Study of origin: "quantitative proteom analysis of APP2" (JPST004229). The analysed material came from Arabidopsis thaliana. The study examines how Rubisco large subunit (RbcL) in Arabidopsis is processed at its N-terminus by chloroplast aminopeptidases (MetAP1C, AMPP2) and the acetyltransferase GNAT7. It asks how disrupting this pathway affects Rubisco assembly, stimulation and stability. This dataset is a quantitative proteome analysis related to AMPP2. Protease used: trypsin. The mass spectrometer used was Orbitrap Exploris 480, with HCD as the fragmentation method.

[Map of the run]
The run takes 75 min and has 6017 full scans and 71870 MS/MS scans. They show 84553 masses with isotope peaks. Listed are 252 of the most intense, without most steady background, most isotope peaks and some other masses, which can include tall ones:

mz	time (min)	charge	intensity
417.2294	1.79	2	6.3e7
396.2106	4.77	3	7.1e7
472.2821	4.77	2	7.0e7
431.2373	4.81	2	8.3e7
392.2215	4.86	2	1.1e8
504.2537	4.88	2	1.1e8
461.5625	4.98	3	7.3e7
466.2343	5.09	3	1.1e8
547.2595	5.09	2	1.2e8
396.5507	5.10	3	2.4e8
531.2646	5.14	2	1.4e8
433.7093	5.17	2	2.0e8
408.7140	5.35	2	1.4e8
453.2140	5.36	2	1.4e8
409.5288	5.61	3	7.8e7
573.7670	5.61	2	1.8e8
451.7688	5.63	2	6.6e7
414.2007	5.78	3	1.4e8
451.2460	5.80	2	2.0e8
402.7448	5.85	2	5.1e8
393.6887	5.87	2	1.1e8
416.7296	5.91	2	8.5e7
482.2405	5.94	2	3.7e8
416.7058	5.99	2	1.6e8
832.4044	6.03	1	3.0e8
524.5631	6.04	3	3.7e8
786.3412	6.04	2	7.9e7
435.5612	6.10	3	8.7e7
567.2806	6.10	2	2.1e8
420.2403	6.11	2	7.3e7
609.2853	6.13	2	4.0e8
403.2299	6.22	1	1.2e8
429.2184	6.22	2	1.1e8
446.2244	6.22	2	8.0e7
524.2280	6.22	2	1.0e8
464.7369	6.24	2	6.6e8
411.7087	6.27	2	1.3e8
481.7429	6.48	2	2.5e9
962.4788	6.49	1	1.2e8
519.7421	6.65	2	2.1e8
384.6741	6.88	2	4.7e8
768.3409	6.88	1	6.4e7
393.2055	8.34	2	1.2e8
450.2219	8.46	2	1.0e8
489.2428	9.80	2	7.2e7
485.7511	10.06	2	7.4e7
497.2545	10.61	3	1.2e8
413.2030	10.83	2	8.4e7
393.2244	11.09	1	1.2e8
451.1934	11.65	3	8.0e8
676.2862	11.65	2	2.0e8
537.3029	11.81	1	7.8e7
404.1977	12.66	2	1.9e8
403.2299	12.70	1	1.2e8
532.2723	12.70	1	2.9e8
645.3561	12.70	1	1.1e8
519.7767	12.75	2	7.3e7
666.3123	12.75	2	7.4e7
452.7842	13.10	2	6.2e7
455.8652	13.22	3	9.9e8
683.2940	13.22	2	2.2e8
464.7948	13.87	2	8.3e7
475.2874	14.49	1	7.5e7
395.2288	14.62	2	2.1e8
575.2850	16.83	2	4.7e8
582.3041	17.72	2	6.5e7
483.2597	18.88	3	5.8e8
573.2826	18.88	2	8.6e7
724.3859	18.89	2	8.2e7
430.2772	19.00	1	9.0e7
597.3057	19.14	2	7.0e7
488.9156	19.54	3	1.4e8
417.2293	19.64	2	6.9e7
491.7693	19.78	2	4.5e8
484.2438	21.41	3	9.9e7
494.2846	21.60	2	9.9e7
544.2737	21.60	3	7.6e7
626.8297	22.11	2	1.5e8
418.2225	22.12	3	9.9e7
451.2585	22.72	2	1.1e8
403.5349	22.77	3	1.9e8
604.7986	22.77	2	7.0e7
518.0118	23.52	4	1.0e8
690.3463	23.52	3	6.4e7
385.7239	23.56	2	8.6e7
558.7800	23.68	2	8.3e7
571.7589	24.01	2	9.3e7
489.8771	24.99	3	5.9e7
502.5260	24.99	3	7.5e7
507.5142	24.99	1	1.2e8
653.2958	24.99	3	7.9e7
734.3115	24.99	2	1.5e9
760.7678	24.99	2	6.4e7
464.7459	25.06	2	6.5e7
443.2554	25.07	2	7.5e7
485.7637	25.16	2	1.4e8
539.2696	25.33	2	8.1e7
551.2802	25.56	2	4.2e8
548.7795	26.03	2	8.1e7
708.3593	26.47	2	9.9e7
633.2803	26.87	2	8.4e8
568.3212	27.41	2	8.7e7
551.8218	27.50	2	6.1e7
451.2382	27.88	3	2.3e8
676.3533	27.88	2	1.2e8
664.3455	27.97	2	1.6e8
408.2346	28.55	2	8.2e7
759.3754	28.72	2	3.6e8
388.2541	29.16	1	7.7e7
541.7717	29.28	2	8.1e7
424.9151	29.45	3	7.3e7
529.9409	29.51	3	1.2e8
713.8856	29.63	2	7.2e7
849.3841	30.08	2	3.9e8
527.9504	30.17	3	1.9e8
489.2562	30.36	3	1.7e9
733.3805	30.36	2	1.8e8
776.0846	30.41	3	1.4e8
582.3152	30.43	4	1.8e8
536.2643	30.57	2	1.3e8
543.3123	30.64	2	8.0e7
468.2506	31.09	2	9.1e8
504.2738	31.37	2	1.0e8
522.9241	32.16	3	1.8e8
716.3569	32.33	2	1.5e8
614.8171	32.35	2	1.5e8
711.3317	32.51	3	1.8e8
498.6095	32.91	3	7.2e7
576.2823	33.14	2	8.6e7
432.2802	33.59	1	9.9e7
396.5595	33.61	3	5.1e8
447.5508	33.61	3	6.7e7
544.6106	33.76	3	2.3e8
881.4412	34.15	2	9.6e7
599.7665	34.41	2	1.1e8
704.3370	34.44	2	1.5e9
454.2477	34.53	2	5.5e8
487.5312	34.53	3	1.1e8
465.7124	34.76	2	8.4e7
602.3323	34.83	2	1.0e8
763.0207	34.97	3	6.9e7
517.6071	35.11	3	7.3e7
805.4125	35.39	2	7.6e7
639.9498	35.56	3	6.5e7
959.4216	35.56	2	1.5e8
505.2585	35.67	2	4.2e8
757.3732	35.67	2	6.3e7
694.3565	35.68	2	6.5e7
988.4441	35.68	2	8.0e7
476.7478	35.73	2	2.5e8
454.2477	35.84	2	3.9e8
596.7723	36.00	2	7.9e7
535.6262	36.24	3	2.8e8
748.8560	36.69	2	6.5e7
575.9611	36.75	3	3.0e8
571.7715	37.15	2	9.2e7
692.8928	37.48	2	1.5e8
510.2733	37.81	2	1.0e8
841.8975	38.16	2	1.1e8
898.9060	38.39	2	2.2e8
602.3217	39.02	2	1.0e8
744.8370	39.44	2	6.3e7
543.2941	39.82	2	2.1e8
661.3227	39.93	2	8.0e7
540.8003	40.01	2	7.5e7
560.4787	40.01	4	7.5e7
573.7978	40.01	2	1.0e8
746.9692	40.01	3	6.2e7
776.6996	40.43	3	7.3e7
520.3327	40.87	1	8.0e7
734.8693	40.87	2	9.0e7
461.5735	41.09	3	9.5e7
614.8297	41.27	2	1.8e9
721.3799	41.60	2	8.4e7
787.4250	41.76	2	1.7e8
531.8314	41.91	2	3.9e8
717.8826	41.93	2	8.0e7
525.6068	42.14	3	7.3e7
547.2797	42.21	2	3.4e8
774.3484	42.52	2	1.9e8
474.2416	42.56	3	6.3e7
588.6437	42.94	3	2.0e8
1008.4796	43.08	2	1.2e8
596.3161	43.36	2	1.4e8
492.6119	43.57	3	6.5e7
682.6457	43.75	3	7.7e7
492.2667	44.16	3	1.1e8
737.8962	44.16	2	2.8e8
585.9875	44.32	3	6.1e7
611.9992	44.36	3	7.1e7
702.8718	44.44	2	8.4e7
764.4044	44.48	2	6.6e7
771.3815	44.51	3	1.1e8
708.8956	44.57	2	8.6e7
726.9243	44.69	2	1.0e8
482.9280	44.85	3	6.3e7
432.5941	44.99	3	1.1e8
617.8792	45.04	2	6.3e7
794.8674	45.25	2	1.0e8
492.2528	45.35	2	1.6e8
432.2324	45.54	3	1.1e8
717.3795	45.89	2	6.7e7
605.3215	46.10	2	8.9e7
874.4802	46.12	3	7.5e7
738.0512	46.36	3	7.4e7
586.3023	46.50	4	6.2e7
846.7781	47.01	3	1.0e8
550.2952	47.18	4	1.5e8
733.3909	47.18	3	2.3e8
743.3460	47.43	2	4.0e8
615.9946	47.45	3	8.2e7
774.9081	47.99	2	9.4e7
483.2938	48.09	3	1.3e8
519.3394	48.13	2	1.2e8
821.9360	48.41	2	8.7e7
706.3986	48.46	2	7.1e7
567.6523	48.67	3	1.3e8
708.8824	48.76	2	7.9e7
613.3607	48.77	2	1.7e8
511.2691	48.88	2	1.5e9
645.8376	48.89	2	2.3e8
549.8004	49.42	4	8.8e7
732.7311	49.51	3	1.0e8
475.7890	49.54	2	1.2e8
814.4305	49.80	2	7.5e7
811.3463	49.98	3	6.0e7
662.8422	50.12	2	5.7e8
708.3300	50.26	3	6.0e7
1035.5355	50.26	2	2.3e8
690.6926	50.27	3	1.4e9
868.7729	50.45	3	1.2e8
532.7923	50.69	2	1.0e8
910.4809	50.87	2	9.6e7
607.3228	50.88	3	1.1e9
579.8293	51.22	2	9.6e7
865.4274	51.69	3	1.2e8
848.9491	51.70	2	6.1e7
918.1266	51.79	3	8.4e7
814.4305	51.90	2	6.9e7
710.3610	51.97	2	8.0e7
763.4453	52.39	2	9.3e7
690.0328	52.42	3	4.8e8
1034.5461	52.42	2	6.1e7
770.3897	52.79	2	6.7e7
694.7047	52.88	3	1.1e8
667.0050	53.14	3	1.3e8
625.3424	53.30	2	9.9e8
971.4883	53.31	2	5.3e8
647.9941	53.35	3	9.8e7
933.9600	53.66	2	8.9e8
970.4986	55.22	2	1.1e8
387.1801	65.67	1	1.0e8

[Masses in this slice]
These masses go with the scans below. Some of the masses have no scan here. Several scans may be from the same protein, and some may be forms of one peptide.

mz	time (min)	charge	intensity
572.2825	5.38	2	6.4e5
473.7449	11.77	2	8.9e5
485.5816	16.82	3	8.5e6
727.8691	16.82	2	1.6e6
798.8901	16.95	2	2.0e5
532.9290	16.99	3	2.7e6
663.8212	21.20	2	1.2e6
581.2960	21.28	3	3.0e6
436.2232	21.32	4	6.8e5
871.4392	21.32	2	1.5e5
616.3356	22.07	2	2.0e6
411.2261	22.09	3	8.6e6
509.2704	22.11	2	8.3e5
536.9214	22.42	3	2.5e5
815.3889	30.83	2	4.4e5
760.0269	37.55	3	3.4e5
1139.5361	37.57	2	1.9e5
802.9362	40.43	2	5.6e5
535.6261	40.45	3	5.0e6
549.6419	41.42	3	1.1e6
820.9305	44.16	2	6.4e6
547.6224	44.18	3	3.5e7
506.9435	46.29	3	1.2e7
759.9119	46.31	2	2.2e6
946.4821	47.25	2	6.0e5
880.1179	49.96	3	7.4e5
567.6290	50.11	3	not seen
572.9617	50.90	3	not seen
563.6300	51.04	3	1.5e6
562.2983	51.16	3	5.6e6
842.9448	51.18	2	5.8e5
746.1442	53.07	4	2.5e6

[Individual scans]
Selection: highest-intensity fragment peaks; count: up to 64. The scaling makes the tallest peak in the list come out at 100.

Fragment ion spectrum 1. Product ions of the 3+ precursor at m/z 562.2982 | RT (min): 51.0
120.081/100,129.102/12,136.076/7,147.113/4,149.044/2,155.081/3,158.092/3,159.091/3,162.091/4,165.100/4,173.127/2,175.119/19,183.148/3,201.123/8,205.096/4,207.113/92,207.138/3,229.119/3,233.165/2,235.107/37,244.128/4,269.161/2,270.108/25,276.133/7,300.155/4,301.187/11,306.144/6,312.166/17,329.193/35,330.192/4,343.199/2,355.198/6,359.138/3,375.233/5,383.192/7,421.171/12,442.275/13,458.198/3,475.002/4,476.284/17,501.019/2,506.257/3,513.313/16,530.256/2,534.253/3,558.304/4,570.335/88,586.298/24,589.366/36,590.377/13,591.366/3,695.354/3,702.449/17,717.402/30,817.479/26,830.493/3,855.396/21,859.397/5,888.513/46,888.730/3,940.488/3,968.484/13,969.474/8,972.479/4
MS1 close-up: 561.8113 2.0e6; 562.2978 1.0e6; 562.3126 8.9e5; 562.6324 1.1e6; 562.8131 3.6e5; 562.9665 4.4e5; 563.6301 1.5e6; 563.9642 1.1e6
Shortlist:
  KDWGVPGDLFGALPGR | 0.99
Assignments: 120.08: F immonium | 155.08: internal PG | 158.09: y1-NH3+ | 159.09: W immonium | 165.10: y3++ | 175.12: y1+ | 201.12: internal DL-CO | 205.10: internal FG | 229.12: internal DL | 244.13: b2+ | 270.11: internal PGD | 276.13: internal FGA | 312.17: y3-NH3+ | 329.19: y3+ | 383.19: internal PGDL | 442.28: y4+ | 513.31: y5+ | 530.26: internal PGDLF | 558.30: a5+ | 570.34: y6+ | 586.30: b5+ | 717.40: y7+ | 830.49: y8+ | 855.40: b8+ | 940.49: a9+ | 968.48: b9+
Probably co-isolated: SFADIITSIR (2+, m/z 561.81): 235.11: b2+ | 306.14: b3+ | 375.23: y3+ | 421.17: b4+ | 476.28: y4+ | 534.25: b5+ | 589.37: y5+ | 702.45: y6+ | 817.48: y7+ | 888.51: y8+

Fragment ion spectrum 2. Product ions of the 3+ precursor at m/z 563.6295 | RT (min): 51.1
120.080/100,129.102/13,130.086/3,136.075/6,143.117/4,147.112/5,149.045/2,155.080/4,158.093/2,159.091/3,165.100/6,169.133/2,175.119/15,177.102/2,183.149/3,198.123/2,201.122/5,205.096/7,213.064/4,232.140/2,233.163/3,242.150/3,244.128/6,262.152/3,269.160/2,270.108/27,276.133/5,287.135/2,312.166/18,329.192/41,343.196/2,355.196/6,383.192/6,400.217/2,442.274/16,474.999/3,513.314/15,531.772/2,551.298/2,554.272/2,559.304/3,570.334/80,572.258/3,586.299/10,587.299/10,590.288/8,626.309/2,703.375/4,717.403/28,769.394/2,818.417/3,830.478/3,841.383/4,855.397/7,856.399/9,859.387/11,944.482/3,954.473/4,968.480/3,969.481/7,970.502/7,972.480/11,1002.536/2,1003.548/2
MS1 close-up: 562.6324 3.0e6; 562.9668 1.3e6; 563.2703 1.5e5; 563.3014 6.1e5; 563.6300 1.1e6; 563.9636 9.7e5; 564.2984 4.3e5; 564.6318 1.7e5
Relative to scan 1, this peptide measures about 3.99 Da heavier. Recurring here: scan 1's y1+, y3+, y3++, y4+, y5+, y6+, y7+ and y8+. Moved by the same mass: that scan's b5+ to 590.29, b8+ to 859.39, b9+ to 972.48.
Shortlist:
  KDW[Trp->Kynurenin]GVPGDLFGALPGR | 0.85
Assignments: 120.08: F immonium | 155.08: internal PG | 158.09: y1-NH3+ | 159.09: W immonium | 165.10: y3++ | 175.12: y1+ | 177.10: internal FG-CO | 205.10: internal FG | 232.14: y2+ | 242.15: internal GAL | 244.13: b2+ | 270.11: internal PGD | 276.13: internal FGA | 287.14: b5-NH3++ | 312.17: y3-NH3+ | 329.19: y3+ | 383.19: internal PGDL | 442.27: y4+ | 513.31: y5+ | 570.33: y6+ | 590.29: b5+ | 717.40: y7+ | 830.48: y8+ | 841.38: b8-H2O+ | 859.39: b8+ | 944.48: a9+ | 954.47: b9-H2O+ | 972.48: b9+ | 1002.54: y10+ | 1003.55: y10+ iso1

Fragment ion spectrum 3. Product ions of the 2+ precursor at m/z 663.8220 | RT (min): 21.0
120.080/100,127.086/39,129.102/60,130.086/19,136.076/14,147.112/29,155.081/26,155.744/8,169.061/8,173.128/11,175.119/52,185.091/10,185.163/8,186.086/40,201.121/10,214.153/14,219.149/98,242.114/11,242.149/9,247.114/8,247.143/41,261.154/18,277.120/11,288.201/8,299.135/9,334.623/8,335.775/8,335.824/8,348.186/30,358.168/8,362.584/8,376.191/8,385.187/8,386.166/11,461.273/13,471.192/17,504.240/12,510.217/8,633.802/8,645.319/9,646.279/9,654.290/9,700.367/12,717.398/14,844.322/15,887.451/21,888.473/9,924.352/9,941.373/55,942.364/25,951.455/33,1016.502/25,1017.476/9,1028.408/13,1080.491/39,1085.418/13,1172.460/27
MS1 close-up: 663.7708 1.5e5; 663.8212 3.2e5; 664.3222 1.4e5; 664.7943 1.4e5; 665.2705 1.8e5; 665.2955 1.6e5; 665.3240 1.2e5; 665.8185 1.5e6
Shortlist:
  VFESM[Oxidation]QQLSNK | 0.99
Assignments: 120.08: F immonium | 129.10: y1-H2O+ | 130.09: y1-NH3+ | 147.11: y1+ | 219.15: a2+ | 247.14: b2+ | 261.15: y2+ | 348.19: y3+ | 376.19: b3+ | 461.27: y4+ | 700.37: y6-NH3+ | 887.45: y8-CH4SO+ | 951.46: y8+ | 1016.50: y9-CH4SO+ | 1080.49: y9+

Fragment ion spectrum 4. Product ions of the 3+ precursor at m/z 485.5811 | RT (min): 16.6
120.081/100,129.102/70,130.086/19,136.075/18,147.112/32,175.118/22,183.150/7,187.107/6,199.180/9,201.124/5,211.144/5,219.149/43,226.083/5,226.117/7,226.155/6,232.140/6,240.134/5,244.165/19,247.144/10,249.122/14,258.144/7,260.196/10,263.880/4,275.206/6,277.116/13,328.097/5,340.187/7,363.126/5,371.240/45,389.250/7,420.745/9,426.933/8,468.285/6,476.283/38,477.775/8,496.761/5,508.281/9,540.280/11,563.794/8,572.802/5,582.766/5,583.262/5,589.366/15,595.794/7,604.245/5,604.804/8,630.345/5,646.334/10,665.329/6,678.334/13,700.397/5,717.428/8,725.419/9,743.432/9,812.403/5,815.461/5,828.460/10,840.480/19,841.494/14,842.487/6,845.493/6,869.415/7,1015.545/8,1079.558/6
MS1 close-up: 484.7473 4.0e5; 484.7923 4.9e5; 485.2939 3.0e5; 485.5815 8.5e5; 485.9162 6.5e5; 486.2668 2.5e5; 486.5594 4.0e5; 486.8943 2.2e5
Against scan 3, the neutral mass is about 128.09 Da heavier. Recurring here: that scan's b2+ and y1+. Shifted by that mass: scan 3's y2+ to 389.25 (y3+ here), y3+ to 476.28 (y4+ here), y4+ to 589.37 (y5+ here), y8+ to 1079.56 (y9+ here).
Shortlist:
  VFESM[Oxidation]QQLSNKK | 0.99
Assignments: 120.08: F immonium | 129.10: y1-H2O+ | 130.09: y1-NH3+ | 147.11: y1+ | 201.12: internal LS | 219.15: a2+ | 247.14: b2+ | 249.12: internal FE-CO | 275.21: y2+ | 277.12: internal FE | 371.24: y3-H2O+ | 389.25: y3+ | 476.28: y4+ | 496.76: y8++ | 508.28: y9-CH4SO++ | 540.28: y9++ | 572.80: y10-CH4SO++ | 589.37: y5+ | 595.79: y10-H2O++ | 604.80: y10++ | 646.33: y11-CH4SO++ | 678.33: y11++ | 700.40: y6-NH3+ | 717.43: y6+ | 828.46: y7-NH3+ | 845.49: y7+ | 1079.56: y9+

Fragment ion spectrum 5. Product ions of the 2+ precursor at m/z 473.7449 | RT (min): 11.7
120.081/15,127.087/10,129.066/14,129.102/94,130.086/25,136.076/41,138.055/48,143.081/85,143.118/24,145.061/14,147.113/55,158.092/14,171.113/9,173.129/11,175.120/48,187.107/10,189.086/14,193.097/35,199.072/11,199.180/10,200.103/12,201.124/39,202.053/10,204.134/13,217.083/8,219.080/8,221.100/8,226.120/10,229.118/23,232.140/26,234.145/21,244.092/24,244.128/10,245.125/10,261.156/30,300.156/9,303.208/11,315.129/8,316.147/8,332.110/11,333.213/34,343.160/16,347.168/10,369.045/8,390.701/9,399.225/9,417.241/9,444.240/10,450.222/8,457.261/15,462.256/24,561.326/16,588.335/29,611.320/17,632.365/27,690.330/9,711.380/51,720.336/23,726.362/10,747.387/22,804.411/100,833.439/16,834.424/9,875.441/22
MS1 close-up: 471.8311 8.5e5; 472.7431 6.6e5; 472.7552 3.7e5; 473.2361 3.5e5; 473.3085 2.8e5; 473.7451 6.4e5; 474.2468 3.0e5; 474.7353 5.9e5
Shortlist:
  AAGDAVEVSK | 0.99
Assignments: 129.10: y1-H2O+ | 130.09: y1-NH3+ | 143.08: b2+ | 147.11: y1+ | 200.10: b3+ | 234.15: y2+ | 244.09: internal AGD | 300.16: internal AVE | 315.13: b4+ | 333.21: y3+ | 343.16: internal GDAV | 399.23: internal AVEV | 444.24: y4-H2O+ | 462.26: y4+ | 561.33: y5+ | 632.37: y6+ | 747.39: y7+ | 804.41: y8+ | 875.44: y9+

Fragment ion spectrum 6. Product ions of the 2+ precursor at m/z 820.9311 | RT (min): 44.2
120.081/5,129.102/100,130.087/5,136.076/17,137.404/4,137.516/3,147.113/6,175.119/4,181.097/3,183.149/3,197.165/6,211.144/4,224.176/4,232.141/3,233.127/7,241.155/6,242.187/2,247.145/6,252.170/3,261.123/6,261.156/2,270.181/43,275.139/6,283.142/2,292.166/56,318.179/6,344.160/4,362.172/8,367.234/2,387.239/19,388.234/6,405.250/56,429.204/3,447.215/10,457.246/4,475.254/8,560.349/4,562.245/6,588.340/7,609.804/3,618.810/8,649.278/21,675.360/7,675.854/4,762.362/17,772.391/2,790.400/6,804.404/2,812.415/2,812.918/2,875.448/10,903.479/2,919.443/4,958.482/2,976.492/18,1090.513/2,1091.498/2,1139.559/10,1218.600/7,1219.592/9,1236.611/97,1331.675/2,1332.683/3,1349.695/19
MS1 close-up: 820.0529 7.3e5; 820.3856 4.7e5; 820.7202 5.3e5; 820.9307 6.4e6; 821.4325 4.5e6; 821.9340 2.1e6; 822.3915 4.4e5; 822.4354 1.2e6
Shortlist:
  YKLPYTLLSDEGNK | 0.99
Assignments: 129.10: y1-H2O+ | 130.09: y1-NH3+ | 136.08: Y immonium | 147.11: y1+ | 183.15: internal LP-CO | 211.14: internal LP | 233.13: internal PY-CO | 242.19: internal KL | 261.12: internal PY | 261.16: y2+ | 275.14: b2-NH3+ | 292.17: b2+ | 318.18: y3+ | 344.16: internal PYT-H2O | 362.17: internal PYT | 387.24: b3-H2O+ | 405.25: b3+ | 447.22: y4+ | 475.25: internal LPYT | 562.25: y5+ | 588.34: internal PYTLL | 609.80: y11-H2O++ | 618.81: y11++ | 649.28: y6+ | 762.36: y7+ | 812.42: p-NH3++ | 812.92: p-NH3++ iso1 | 875.45: y8+ | 958.48: y9-H2O+ | 976.49: y9+ | 1139.56: y10+ | 1218.60: y11-H2O+ | 1219.59: y11-NH3+ | 1236.61: y11+ | 1331.68: y12-H2O+ | 1332.68: y12-H2O+ iso1 | 1349.70: y12+

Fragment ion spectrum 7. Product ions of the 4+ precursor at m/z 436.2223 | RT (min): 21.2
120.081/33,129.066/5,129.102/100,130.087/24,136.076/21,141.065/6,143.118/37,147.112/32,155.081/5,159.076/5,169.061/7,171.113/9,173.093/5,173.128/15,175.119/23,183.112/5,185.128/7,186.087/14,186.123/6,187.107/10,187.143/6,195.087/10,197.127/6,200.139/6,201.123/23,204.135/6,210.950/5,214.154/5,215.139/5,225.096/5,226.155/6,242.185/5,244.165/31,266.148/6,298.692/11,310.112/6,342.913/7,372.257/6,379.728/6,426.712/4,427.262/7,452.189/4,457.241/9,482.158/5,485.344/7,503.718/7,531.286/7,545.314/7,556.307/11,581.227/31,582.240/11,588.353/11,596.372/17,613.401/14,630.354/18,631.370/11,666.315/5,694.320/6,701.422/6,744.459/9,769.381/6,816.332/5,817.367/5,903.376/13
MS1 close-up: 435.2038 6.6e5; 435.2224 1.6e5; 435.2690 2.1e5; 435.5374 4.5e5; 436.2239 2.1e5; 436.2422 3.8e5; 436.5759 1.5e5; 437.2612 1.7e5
Shortlist:
  KAGAEVIGISGDDSASHK | 0.90
Assignments: 120.08: b3-H2O++ | 129.10: y1-H2O+ | 130.09: y1-NH3+ | 147.11: y1+ | 183.11: b2-NH3+ | 200.14: b2+ | 452.19: y9++ | 457.24: b5+ | 556.31: b6+ | 903.38: y9+

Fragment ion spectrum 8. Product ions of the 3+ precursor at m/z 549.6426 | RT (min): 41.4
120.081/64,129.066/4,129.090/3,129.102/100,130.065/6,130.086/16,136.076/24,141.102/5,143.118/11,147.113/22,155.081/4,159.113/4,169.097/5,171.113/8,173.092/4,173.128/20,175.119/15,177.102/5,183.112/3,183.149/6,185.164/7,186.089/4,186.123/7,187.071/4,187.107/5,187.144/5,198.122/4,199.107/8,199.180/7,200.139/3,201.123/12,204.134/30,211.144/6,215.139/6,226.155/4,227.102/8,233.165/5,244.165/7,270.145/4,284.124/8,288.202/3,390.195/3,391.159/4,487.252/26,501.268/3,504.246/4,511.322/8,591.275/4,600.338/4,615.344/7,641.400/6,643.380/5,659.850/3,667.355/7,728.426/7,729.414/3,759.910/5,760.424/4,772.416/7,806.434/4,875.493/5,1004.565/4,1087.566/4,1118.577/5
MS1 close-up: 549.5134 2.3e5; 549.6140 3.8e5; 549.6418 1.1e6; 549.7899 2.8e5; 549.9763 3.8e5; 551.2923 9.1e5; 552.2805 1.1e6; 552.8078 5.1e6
Shortlist:
  KSLSINEFLKPADGK | 0.99
Assignments: 120.08: F immonium | 129.10: y1-H2O+ | 130.09: y1-NH3+ | 147.11: y1+ | 186.12: y2-H2O+ | 187.11: y2-NH3+ | 198.12: b2-H2O+ | 199.11: b2-NH3+ | 204.13: y2+ | 284.12: internal PAD | 390.20: y4+ | 391.16: internal NEF | 487.25: y5+ | 504.25: internal INEF | 511.32: b5-H2O+ | 615.34: y6+ | 643.38: b6+ | 659.85: y12++ | 728.43: y7+ | 759.91: y14++ | 772.42: b7+ | 875.49: y8+ | 1118.58: y10+

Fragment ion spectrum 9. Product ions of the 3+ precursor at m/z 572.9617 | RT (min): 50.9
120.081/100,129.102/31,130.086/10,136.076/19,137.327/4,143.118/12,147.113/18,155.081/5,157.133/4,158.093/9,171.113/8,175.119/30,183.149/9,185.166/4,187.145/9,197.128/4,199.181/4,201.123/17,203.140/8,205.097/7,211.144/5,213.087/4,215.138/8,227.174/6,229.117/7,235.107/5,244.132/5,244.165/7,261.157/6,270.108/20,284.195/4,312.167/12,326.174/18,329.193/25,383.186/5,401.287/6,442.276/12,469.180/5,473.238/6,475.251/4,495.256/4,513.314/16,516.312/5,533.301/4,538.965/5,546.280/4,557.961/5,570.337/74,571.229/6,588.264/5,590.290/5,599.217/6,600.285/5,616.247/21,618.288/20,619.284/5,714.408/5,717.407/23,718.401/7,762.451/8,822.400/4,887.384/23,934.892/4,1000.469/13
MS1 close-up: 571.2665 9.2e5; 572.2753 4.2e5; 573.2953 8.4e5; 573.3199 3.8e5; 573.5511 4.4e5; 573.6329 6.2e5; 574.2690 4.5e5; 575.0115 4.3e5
Against scan 1, the neutral mass is about 31.99 Da heavier. Recurring here: that scan's b2+, y1+, y3+, y4+, y5+, y6+ and y7+. Moved by the same mass: scan 1's b5+ to 618.29, b8+ to 887.38, b9+ to 1000.47.
Shortlist:
  KDW[Dioxidation]GVPGDLFGALPGR | 0.85
Assignments: 120.08: F immonium | 155.08: internal PG | 158.09: y1-NH3+ | 175.12: y1+ | 183.15: internal LP-CO | 197.13: internal VP | 201.12: internal DL-CO | 205.10: internal FG | 211.14: internal LP | 229.12: internal DL | 244.13: b2+ | 270.11: internal PGD | 312.17: y3-NH3+ | 329.19: y3+ | 442.28: y4+ | 513.31: y5+ | 570.34: y6+ | 590.29: a5+ | 600.29: b5-H2O+ | 618.29: b5+ | 717.41: y7+ | 887.38: b8+ | 1000.47: b9+

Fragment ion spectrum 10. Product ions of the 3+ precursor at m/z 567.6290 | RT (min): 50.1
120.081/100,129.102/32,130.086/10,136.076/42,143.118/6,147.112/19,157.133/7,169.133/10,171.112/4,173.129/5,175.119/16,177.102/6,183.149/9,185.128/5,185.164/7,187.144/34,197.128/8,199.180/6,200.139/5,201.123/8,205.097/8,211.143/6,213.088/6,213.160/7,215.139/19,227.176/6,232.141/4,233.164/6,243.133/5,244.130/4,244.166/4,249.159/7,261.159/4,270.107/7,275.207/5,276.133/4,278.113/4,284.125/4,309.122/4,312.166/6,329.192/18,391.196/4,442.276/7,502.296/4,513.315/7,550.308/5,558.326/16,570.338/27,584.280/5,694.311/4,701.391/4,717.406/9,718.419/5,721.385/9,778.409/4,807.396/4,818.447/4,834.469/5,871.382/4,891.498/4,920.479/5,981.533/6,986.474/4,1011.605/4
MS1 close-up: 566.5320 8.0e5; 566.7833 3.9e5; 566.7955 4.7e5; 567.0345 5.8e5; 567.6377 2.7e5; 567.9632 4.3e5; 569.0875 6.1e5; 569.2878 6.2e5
Relative to scan 1, the neutral mass is about 15.99 Da heavier. Recurring here: that scan's b2+, y1+, y3+, y4+, y5+, y6+ and y7+. Moved by the same mass: scan 1's b8+ to 871.38.
Shortlist:
  KDW[Oxidation]GVPGDLFGALPGR | 0.70
Assignments: 120.08: F immonium | 175.12: y1+ | 232.14: y2+ | 244.13: b2+ | 270.11: internal PGD | 276.13: internal FGA | 312.17: y3-NH3+ | 329.19: y3+ | 442.28: y4+ | 513.32: y5+ | 550.31: y11++ | 570.34: y6+ | 584.28: b5-H2O+ | 717.41: y7+ | 871.38: b8+

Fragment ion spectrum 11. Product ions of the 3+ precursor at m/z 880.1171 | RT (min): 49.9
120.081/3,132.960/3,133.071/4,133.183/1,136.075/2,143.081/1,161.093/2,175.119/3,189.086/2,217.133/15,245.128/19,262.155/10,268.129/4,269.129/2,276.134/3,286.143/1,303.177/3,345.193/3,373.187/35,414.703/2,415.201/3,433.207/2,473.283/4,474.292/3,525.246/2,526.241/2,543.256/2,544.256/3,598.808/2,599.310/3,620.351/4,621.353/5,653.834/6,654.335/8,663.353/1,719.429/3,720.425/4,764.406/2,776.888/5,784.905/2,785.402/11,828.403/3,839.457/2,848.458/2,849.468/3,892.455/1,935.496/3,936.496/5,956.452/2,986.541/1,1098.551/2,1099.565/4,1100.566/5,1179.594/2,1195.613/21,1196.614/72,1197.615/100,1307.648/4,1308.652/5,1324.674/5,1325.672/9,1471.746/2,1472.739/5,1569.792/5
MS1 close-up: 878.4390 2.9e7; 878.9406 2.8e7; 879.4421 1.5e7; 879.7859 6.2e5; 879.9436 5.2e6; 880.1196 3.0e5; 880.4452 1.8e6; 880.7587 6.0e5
Shortlist: none found

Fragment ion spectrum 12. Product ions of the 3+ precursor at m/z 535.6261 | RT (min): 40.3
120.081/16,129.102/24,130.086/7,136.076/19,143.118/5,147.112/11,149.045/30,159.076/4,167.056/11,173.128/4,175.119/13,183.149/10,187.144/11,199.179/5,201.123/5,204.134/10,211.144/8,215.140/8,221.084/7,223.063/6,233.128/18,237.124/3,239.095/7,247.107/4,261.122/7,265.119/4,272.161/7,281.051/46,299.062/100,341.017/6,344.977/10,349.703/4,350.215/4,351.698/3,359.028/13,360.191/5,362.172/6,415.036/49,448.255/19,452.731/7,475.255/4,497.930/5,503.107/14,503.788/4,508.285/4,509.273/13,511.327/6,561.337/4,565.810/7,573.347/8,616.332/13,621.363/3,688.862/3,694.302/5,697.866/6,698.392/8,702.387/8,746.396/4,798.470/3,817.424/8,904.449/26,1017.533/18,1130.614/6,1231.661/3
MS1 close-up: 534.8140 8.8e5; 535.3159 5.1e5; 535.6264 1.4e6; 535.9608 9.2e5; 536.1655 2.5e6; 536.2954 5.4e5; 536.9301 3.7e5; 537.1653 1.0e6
Shortlist:
  LPYTLLSDEGNKVR | 0.99
Assignments: 136.08: Y immonium | 175.12: y1+ | 183.15: a2+ | 211.14: b2+ | 351.70: y6++ | 362.17: internal PYT | 452.73: y8++ | 475.26: b4+ | 497.93: y13+++ | 509.27: y9++ | 565.81: y10++ | 573.35: y5+ | 616.33: y11++ | 688.86: y12-H2O++ | 697.87: y12++ | 702.39: y6+ | 746.40: y13++ | 817.42: y7+ | 904.45: y8+ | 1017.53: y9+ | 1130.61: y10+ | 1231.66: y11+
Probably co-isolated: TGIVHIPFGK (2+, m/z 534.81): 147.11: y1+ | 159.08: b2+ | 204.13: y2+ | 272.16: b3+ | 448.26: y4+ | 508.29: b5+ | 561.34: y5+

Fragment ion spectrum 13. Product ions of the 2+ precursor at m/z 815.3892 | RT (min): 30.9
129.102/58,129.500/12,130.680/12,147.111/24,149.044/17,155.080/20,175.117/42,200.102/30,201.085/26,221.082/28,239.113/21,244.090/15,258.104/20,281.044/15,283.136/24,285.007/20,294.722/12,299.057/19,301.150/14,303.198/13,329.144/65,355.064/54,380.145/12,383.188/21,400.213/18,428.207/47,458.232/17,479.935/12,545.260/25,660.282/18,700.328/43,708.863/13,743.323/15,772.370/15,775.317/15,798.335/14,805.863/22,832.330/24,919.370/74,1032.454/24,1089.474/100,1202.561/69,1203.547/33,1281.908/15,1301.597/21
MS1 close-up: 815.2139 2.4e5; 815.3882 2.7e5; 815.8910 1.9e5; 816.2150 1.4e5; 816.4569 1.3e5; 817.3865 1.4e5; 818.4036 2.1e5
Shortlist:
  AGAEVIGISGDDSASH[Oxidation]K | 0.70
Assignments: 129.10: y1-H2O+ | 147.11: y1+ | 200.10: b3+ | 201.09: internal AE | 258.10: internal GAE | 283.14: y2-NH3+ | 301.15: a4+ | 329.14: b4+ | 428.21: b5+ | 458.23: y4+ | 545.26: y5+ | 660.28: y6+ | 775.32: y7+ | 832.33: y8+ | 919.37: y9+ | 1032.45: y10+ | 1089.47: y11+ | 1202.56: y12+

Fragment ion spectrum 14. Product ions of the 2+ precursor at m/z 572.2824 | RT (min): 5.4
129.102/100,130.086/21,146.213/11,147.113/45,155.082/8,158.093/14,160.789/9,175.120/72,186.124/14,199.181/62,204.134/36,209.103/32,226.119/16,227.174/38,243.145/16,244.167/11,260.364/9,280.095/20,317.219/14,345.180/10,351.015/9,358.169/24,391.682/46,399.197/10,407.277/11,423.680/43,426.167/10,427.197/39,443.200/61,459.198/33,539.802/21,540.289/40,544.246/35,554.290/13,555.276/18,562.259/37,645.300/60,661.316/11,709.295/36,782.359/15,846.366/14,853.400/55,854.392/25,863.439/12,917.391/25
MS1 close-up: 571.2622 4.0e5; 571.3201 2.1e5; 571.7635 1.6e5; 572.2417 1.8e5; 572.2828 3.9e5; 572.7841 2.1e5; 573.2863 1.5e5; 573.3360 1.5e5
Shortlist:
  IIAHM[Oxidation]SANDR | 0.99
Assignments: 158.09: y1-NH3+ | 175.12: y1+ | 199.18: a2+ | 227.17: b2+ | 391.68: y7-CH4SO++ | 423.68: y7++ | 427.20: y8-CH4SO++ | 459.20: y8++ | 544.25: y5-H2O+ | 562.26: y5+ | 645.30: y6-CH4SO+ | 709.30: y6+ | 782.36: y7-CH4SO+ | 917.39: y8+

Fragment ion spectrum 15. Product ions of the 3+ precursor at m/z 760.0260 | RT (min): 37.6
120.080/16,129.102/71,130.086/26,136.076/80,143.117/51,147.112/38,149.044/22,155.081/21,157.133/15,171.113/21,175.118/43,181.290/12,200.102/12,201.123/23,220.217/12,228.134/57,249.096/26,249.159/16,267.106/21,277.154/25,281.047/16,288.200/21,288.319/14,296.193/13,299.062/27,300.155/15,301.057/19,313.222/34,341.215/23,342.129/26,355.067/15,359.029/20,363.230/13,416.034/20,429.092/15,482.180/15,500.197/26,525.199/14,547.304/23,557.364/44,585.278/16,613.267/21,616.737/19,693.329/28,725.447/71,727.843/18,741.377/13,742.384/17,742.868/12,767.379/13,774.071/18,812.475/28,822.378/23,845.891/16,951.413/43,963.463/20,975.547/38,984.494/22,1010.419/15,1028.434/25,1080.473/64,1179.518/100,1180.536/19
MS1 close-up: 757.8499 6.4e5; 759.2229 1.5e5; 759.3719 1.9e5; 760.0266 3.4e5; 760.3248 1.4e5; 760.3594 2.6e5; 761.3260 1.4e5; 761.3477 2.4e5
Shortlist:
  VGDGDTGPNTGGM[Oxidation]GAYSPAPVLTK | 0.90
Assignments: 129.10: a2+ | 130.09: y1-NH3+ | 136.08: Y immonium | 147.11: y1+ | 363.23: y7++ | 557.36: y5+ | 725.45: y7+ | 975.55: y9+ | 1010.42: b12-H2O+

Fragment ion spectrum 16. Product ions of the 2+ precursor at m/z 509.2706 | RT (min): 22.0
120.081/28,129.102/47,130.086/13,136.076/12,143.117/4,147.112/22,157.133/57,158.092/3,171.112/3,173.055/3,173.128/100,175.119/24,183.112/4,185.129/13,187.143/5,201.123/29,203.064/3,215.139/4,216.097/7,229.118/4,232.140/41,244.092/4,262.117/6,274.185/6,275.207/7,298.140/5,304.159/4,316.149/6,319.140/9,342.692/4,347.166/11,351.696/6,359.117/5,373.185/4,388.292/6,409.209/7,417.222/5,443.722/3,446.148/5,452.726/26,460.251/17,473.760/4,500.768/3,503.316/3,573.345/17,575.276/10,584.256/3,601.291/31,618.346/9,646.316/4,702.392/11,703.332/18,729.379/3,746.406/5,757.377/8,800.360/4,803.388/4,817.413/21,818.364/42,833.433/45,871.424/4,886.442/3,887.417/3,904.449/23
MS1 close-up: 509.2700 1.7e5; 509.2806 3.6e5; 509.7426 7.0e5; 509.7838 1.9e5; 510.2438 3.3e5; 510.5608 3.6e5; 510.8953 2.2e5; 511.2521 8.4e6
Relative to scan 12, the neutral mass is about 587.33 Da lighter. Shared peaks include scan 12's y1+, y5+, y6+, y6++, y7+, y8+ and y8++.
Shortlist:
  LSDEGNKVR | 0.99
Assignments: 158.09: y1-NH3+ | 173.13: a2+ | 175.12: y1+ | 183.11: b2-H2O+ | 201.12: b2+ | 274.19: y2+ | 298.14: b3-H2O+ | 316.15: b3+ | 342.69: y6-H2O++ | 351.70: y6++ | 409.21: y7++ | 443.72: y8-H2O++ | 452.73: y8++ | 573.35: y5+ | 702.39: y6+ | 817.41: y7+ | 886.44: y8-H2O+ | 887.42: y8-NH3+ | 904.45: y8+

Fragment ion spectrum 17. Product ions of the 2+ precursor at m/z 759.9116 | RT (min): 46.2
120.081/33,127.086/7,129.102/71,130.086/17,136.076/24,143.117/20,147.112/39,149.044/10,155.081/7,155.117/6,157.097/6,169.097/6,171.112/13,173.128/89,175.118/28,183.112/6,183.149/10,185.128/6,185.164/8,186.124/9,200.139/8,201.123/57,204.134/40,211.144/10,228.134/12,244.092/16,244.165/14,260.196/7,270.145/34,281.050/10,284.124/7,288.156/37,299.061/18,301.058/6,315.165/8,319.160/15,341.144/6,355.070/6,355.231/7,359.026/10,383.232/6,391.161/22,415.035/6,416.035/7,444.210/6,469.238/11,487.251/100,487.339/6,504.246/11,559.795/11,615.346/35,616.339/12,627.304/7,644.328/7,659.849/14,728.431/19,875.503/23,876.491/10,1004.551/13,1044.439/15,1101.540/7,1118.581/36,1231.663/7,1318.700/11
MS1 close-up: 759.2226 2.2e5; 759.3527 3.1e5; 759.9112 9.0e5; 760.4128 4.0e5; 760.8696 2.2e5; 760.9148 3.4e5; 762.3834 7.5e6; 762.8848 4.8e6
Against scan 8, the neutral mass is about 128.10 Da lighter. Recurring here: scan 8's y1+, y2+, y5+, y6+, y7+, y8+, y10+ and y12++. Shifted by that mass: that scan's b7+ to 644.33 (b6+ here).
Shortlist:
  SLSINEFLKPADGK | 0.99
Assignments: 120.08: F immonium | 129.10: y1-H2O+ | 130.09: y1-NH3+ | 147.11: y1+ | 169.10: internal PA | 173.13: a2+ | 183.11: b2-H2O+ | 186.12: y2-H2O+ | 200.14: internal IN-CO | 201.12: b2+ | 204.13: y2+ | 228.13: internal IN | 244.09: internal NE | 270.15: b3-H2O+ | 284.12: internal PAD | 288.16: b3+ | 315.17: internal SIN | 319.16: y3+ | 341.14: internal PADG | 383.23: b4-H2O+ | 391.16: internal NEF | 444.21: internal SINE | 469.24: y5-H2O+ | 487.25: y5+ | 504.25: internal INEF | 559.80: y10++ | 615.35: y6+ | 616.34: y11++ | 627.30: b6-NH3+ | 644.33: b6+ | 659.85: y12++ | 728.43: y7+ | 875.50: y8+ | 1004.55: y9+ | 1118.58: y10+ | 1231.66: y11+ | 1318.70: y12+

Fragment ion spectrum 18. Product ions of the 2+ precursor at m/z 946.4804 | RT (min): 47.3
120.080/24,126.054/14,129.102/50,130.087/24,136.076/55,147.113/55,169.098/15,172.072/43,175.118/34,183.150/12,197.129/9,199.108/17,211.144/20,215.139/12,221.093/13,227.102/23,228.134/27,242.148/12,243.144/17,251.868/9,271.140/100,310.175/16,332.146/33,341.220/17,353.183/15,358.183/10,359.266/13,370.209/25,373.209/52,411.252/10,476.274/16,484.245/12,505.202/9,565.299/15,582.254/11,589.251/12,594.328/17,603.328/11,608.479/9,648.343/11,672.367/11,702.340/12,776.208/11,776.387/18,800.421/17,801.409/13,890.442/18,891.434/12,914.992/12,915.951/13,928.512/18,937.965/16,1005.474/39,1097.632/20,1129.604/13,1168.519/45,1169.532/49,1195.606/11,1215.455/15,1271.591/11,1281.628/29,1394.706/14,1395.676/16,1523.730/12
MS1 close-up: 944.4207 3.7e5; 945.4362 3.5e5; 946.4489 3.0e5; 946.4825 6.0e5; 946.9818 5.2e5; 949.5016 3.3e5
Shortlist:
  NGVVQLIYN[Deamidated]NQFQPEK | 0.60
  NGVVQLIYNN[Deamidated]QFQPEK | 0.35
Assignments under the best match: 120.08: F immonium | 129.10: y1-H2O+ | 130.09: y1-NH3+ | 136.08: Y immonium | 147.11: y1+ | 172.07: b2+ | 199.11: internal PE-CO | 227.10: internal PE | 228.13: internal VQ | 242.15: internal QL | 243.14: a3+ | 271.14: b3+ | 341.22: internal VQL | 353.18: b4-NH3+ | 370.21: b4+ | 373.21: y3+ | 484.25: y4-NH3+ | 505.20: internal N[Deamidated]NQF | 594.33: b6-NH3+ | 648.34: y5+ | 776.39: y6+ | 890.44: y7+ | 937.97: p-NH3++ | 1005.47: y8+ | 1168.52: y9+ | 1169.53: y9+ iso1 | 1281.63: y10+ | 1394.71: y11+

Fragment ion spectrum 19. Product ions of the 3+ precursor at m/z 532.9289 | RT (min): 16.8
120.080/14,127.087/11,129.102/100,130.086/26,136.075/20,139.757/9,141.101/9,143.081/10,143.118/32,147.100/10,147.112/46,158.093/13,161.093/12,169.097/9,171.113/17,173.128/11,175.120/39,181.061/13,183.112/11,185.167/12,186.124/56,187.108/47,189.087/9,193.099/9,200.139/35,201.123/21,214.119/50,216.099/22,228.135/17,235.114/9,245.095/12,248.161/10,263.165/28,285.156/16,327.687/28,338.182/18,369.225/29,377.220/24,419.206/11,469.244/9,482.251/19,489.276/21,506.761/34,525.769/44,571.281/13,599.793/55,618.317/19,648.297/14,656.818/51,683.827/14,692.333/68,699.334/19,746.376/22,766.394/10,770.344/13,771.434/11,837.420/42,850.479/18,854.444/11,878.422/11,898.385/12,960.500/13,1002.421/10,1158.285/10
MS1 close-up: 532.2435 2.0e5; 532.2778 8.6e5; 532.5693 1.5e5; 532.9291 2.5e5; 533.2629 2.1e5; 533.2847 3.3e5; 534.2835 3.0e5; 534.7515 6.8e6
Shortlist:
  GGVANGESGDVERPPR | 0.99
Assignments: 158.09: y1-NH3+ | 175.12: y1+ | 186.12: a3+ | 214.12: b3+ | 228.14: internal GVA | 263.17: y4++ | 285.16: b4+ | 327.69: y5++ | 369.23: y3+ | 377.22: y6++ | 506.76: y9++ | 571.28: y10++ | 599.79: y11++ | 648.30: y12-NH3++ | 656.82: y12++ | 683.83: y13-NH3++ | 692.33: y13++

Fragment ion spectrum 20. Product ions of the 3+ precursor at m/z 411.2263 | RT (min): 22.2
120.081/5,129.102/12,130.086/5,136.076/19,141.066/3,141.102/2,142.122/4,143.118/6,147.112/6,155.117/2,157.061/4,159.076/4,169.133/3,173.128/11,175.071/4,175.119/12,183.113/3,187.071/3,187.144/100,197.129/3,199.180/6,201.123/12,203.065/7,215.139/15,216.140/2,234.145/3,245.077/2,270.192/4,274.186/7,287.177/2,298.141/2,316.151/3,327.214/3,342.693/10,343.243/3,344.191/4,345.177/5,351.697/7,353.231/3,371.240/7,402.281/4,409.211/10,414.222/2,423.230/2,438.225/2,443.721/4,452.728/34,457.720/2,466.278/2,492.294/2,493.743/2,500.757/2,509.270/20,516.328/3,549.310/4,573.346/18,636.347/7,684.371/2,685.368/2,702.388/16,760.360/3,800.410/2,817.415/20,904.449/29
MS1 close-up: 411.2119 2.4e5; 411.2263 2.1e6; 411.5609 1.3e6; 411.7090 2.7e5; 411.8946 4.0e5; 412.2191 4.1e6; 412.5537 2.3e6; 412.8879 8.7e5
Compared with scan 16, this peptide measures about 214.13 Da heavier. The two peak together, so the shorter may have broken off the longer in the ion source. The peaks in common include scan 16's y2+, y5+, y6+, y6++, y7+, y7++, y8+ and y8++.
Shortlist:
  TLLSDEGNKVR | 0.99
Assignments: 159.08: internal EG-CO | 173.13: internal LS-CO | 175.07: internal SD-CO | 175.12: y1+ | 183.11: internal LS-H2O | 187.07: internal EG | 187.14: a2+ | 197.13: b2-H2O+ | 201.12: internal LS | 203.07: internal SD | 215.14: b2+ | 245.08: internal DE | 274.19: y2+ | 287.18: y5++ | 298.14: internal LSD-H2O | 316.15: internal LSD | 342.69: y6-H2O++ | 351.70: y6++ | 402.28: y3+ | 409.21: y7++ | 443.72: y8-H2O++ | 452.73: y8++ | 500.76: y9-NH3++ | 509.27: y9++ | 516.33: y4+ | 573.35: y5+ | 684.37: y6-H2O+ | 685.37: y6-NH3+ | 702.39: y6+ | 817.42: y7+ | 904.45: y8+

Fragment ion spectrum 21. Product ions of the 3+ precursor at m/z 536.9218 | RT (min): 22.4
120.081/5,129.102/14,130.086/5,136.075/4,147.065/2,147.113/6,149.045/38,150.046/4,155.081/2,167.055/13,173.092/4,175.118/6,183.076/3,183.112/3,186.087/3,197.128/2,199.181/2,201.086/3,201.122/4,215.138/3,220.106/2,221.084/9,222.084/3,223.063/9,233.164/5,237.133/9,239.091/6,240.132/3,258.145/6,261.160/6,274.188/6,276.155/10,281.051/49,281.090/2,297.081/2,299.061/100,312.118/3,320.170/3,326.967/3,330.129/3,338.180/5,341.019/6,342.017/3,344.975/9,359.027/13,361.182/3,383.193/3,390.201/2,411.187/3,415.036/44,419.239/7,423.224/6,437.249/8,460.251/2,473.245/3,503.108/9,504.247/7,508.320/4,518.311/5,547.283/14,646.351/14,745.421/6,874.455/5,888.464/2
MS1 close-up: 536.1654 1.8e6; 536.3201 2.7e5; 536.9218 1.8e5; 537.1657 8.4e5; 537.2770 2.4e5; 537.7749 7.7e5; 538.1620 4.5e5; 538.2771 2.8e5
Shortlist: no confident match
Some peaks fit a peptide that may have been co-isolated: EAEVVSVGER (2+, m/z 537.78): 175.12: y1+ | 201.09: b2+ | 330.13: b3+ | 361.18: y3+ | 460.25: y4+ | 547.28: y5+ | 646.35: y6+ | 745.42: y7+

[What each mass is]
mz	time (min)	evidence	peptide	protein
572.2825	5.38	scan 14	IIAHM[Oxidation]SANDR	PGI1
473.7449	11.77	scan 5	AAGDAVEVSK	TOM9-2
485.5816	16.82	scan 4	VFESM[Oxidation]QQLSNKK	RGGC (or a close relative)
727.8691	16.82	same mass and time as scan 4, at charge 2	VFESM[Oxidation]QQLSNKK	RGGC (or a close relative)
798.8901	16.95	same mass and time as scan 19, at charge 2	GGVANGESGDVERPPR	RGGC
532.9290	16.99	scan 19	GGVANGESGDVERPPR	RGGC
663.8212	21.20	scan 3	VFESM[Oxidation]QQLSNK	RGGC (or a close relative)
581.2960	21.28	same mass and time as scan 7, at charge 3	KAGAEVIGISGDDSASHK	PRXQ
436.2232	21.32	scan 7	KAGAEVIGISGDDSASHK	PRXQ
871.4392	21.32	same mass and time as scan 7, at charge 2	KAGAEVIGISGDDSASHK	PRXQ
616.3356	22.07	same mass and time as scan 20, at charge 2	TLLSDEGNKVR	PRXQ
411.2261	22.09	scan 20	TLLSDEGNKVR	PRXQ
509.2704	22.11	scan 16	LSDEGNKVR	PRXQ
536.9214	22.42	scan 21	unlabelled	-
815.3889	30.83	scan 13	AGAEVIGISGDDSASH[Oxidation]K (uncertain)	PRXQ, if the peptide is right
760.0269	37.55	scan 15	VGDGDTGPNTGGM[Oxidation]GAYSPAPVLTK	PUR2
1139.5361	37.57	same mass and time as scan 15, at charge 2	VGDGDTGPNTGGM[Oxidation]GAYSPAPVLTK	PUR2
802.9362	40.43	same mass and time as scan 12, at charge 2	LPYTLLSDEGNKVR	PRXQ
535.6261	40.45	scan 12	LPYTLLSDEGNKVR	PRXQ
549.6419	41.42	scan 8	KSLSINEFLKPADGK	RGGC (or a close relative)
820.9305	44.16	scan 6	YKLPYTLLSDEGNK	PRXQ
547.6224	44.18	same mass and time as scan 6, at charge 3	YKLPYTLLSDEGNK	PRXQ
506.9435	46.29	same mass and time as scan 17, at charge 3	SLSINEFLKPADGK	RGGC (or a close relative)
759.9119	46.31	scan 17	SLSINEFLKPADGK	RGGC (or a close relative)
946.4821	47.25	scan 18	NGVVQLIYN[Deamidated]NQFQPEK (site uncertain)	PRXQ
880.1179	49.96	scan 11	unlabelled	-
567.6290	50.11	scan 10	KDW[Oxidation]GVPGDLFGALPGR (uncertain)	PRXQ, if the peptide is right
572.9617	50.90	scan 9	KDW[Dioxidation]GVPGDLFGALPGR	PRXQ
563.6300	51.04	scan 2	KDW[Trp->Kynurenin]GVPGDLFGALPGR	PRXQ
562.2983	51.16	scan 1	KDWGVPGDLFGALPGR	PRXQ
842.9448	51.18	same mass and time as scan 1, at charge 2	KDWGVPGDLFGALPGR	PRXQ
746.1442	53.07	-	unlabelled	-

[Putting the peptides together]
- Scans 1, 2, 6, 7, 9, 12, 16, 18 and 20: 7 peptides of Peroxiredoxin Q, chloroplastic (PRXQ, Q9LU86). These scans cover residues 127-144, 150-181 and 189-204 of its 216 residues. Scans 10 and 13 may belong here too.
- Scans 3, 4, 8, 17 and 19: 5 peptides of RGG repeats nuclear RNA binding protein C (RGGC, Q9LVT8). These scans cover residues 134-149, 261-272 and 298-312 of its 357 residues. 4 of the peptides could also come from a close relative.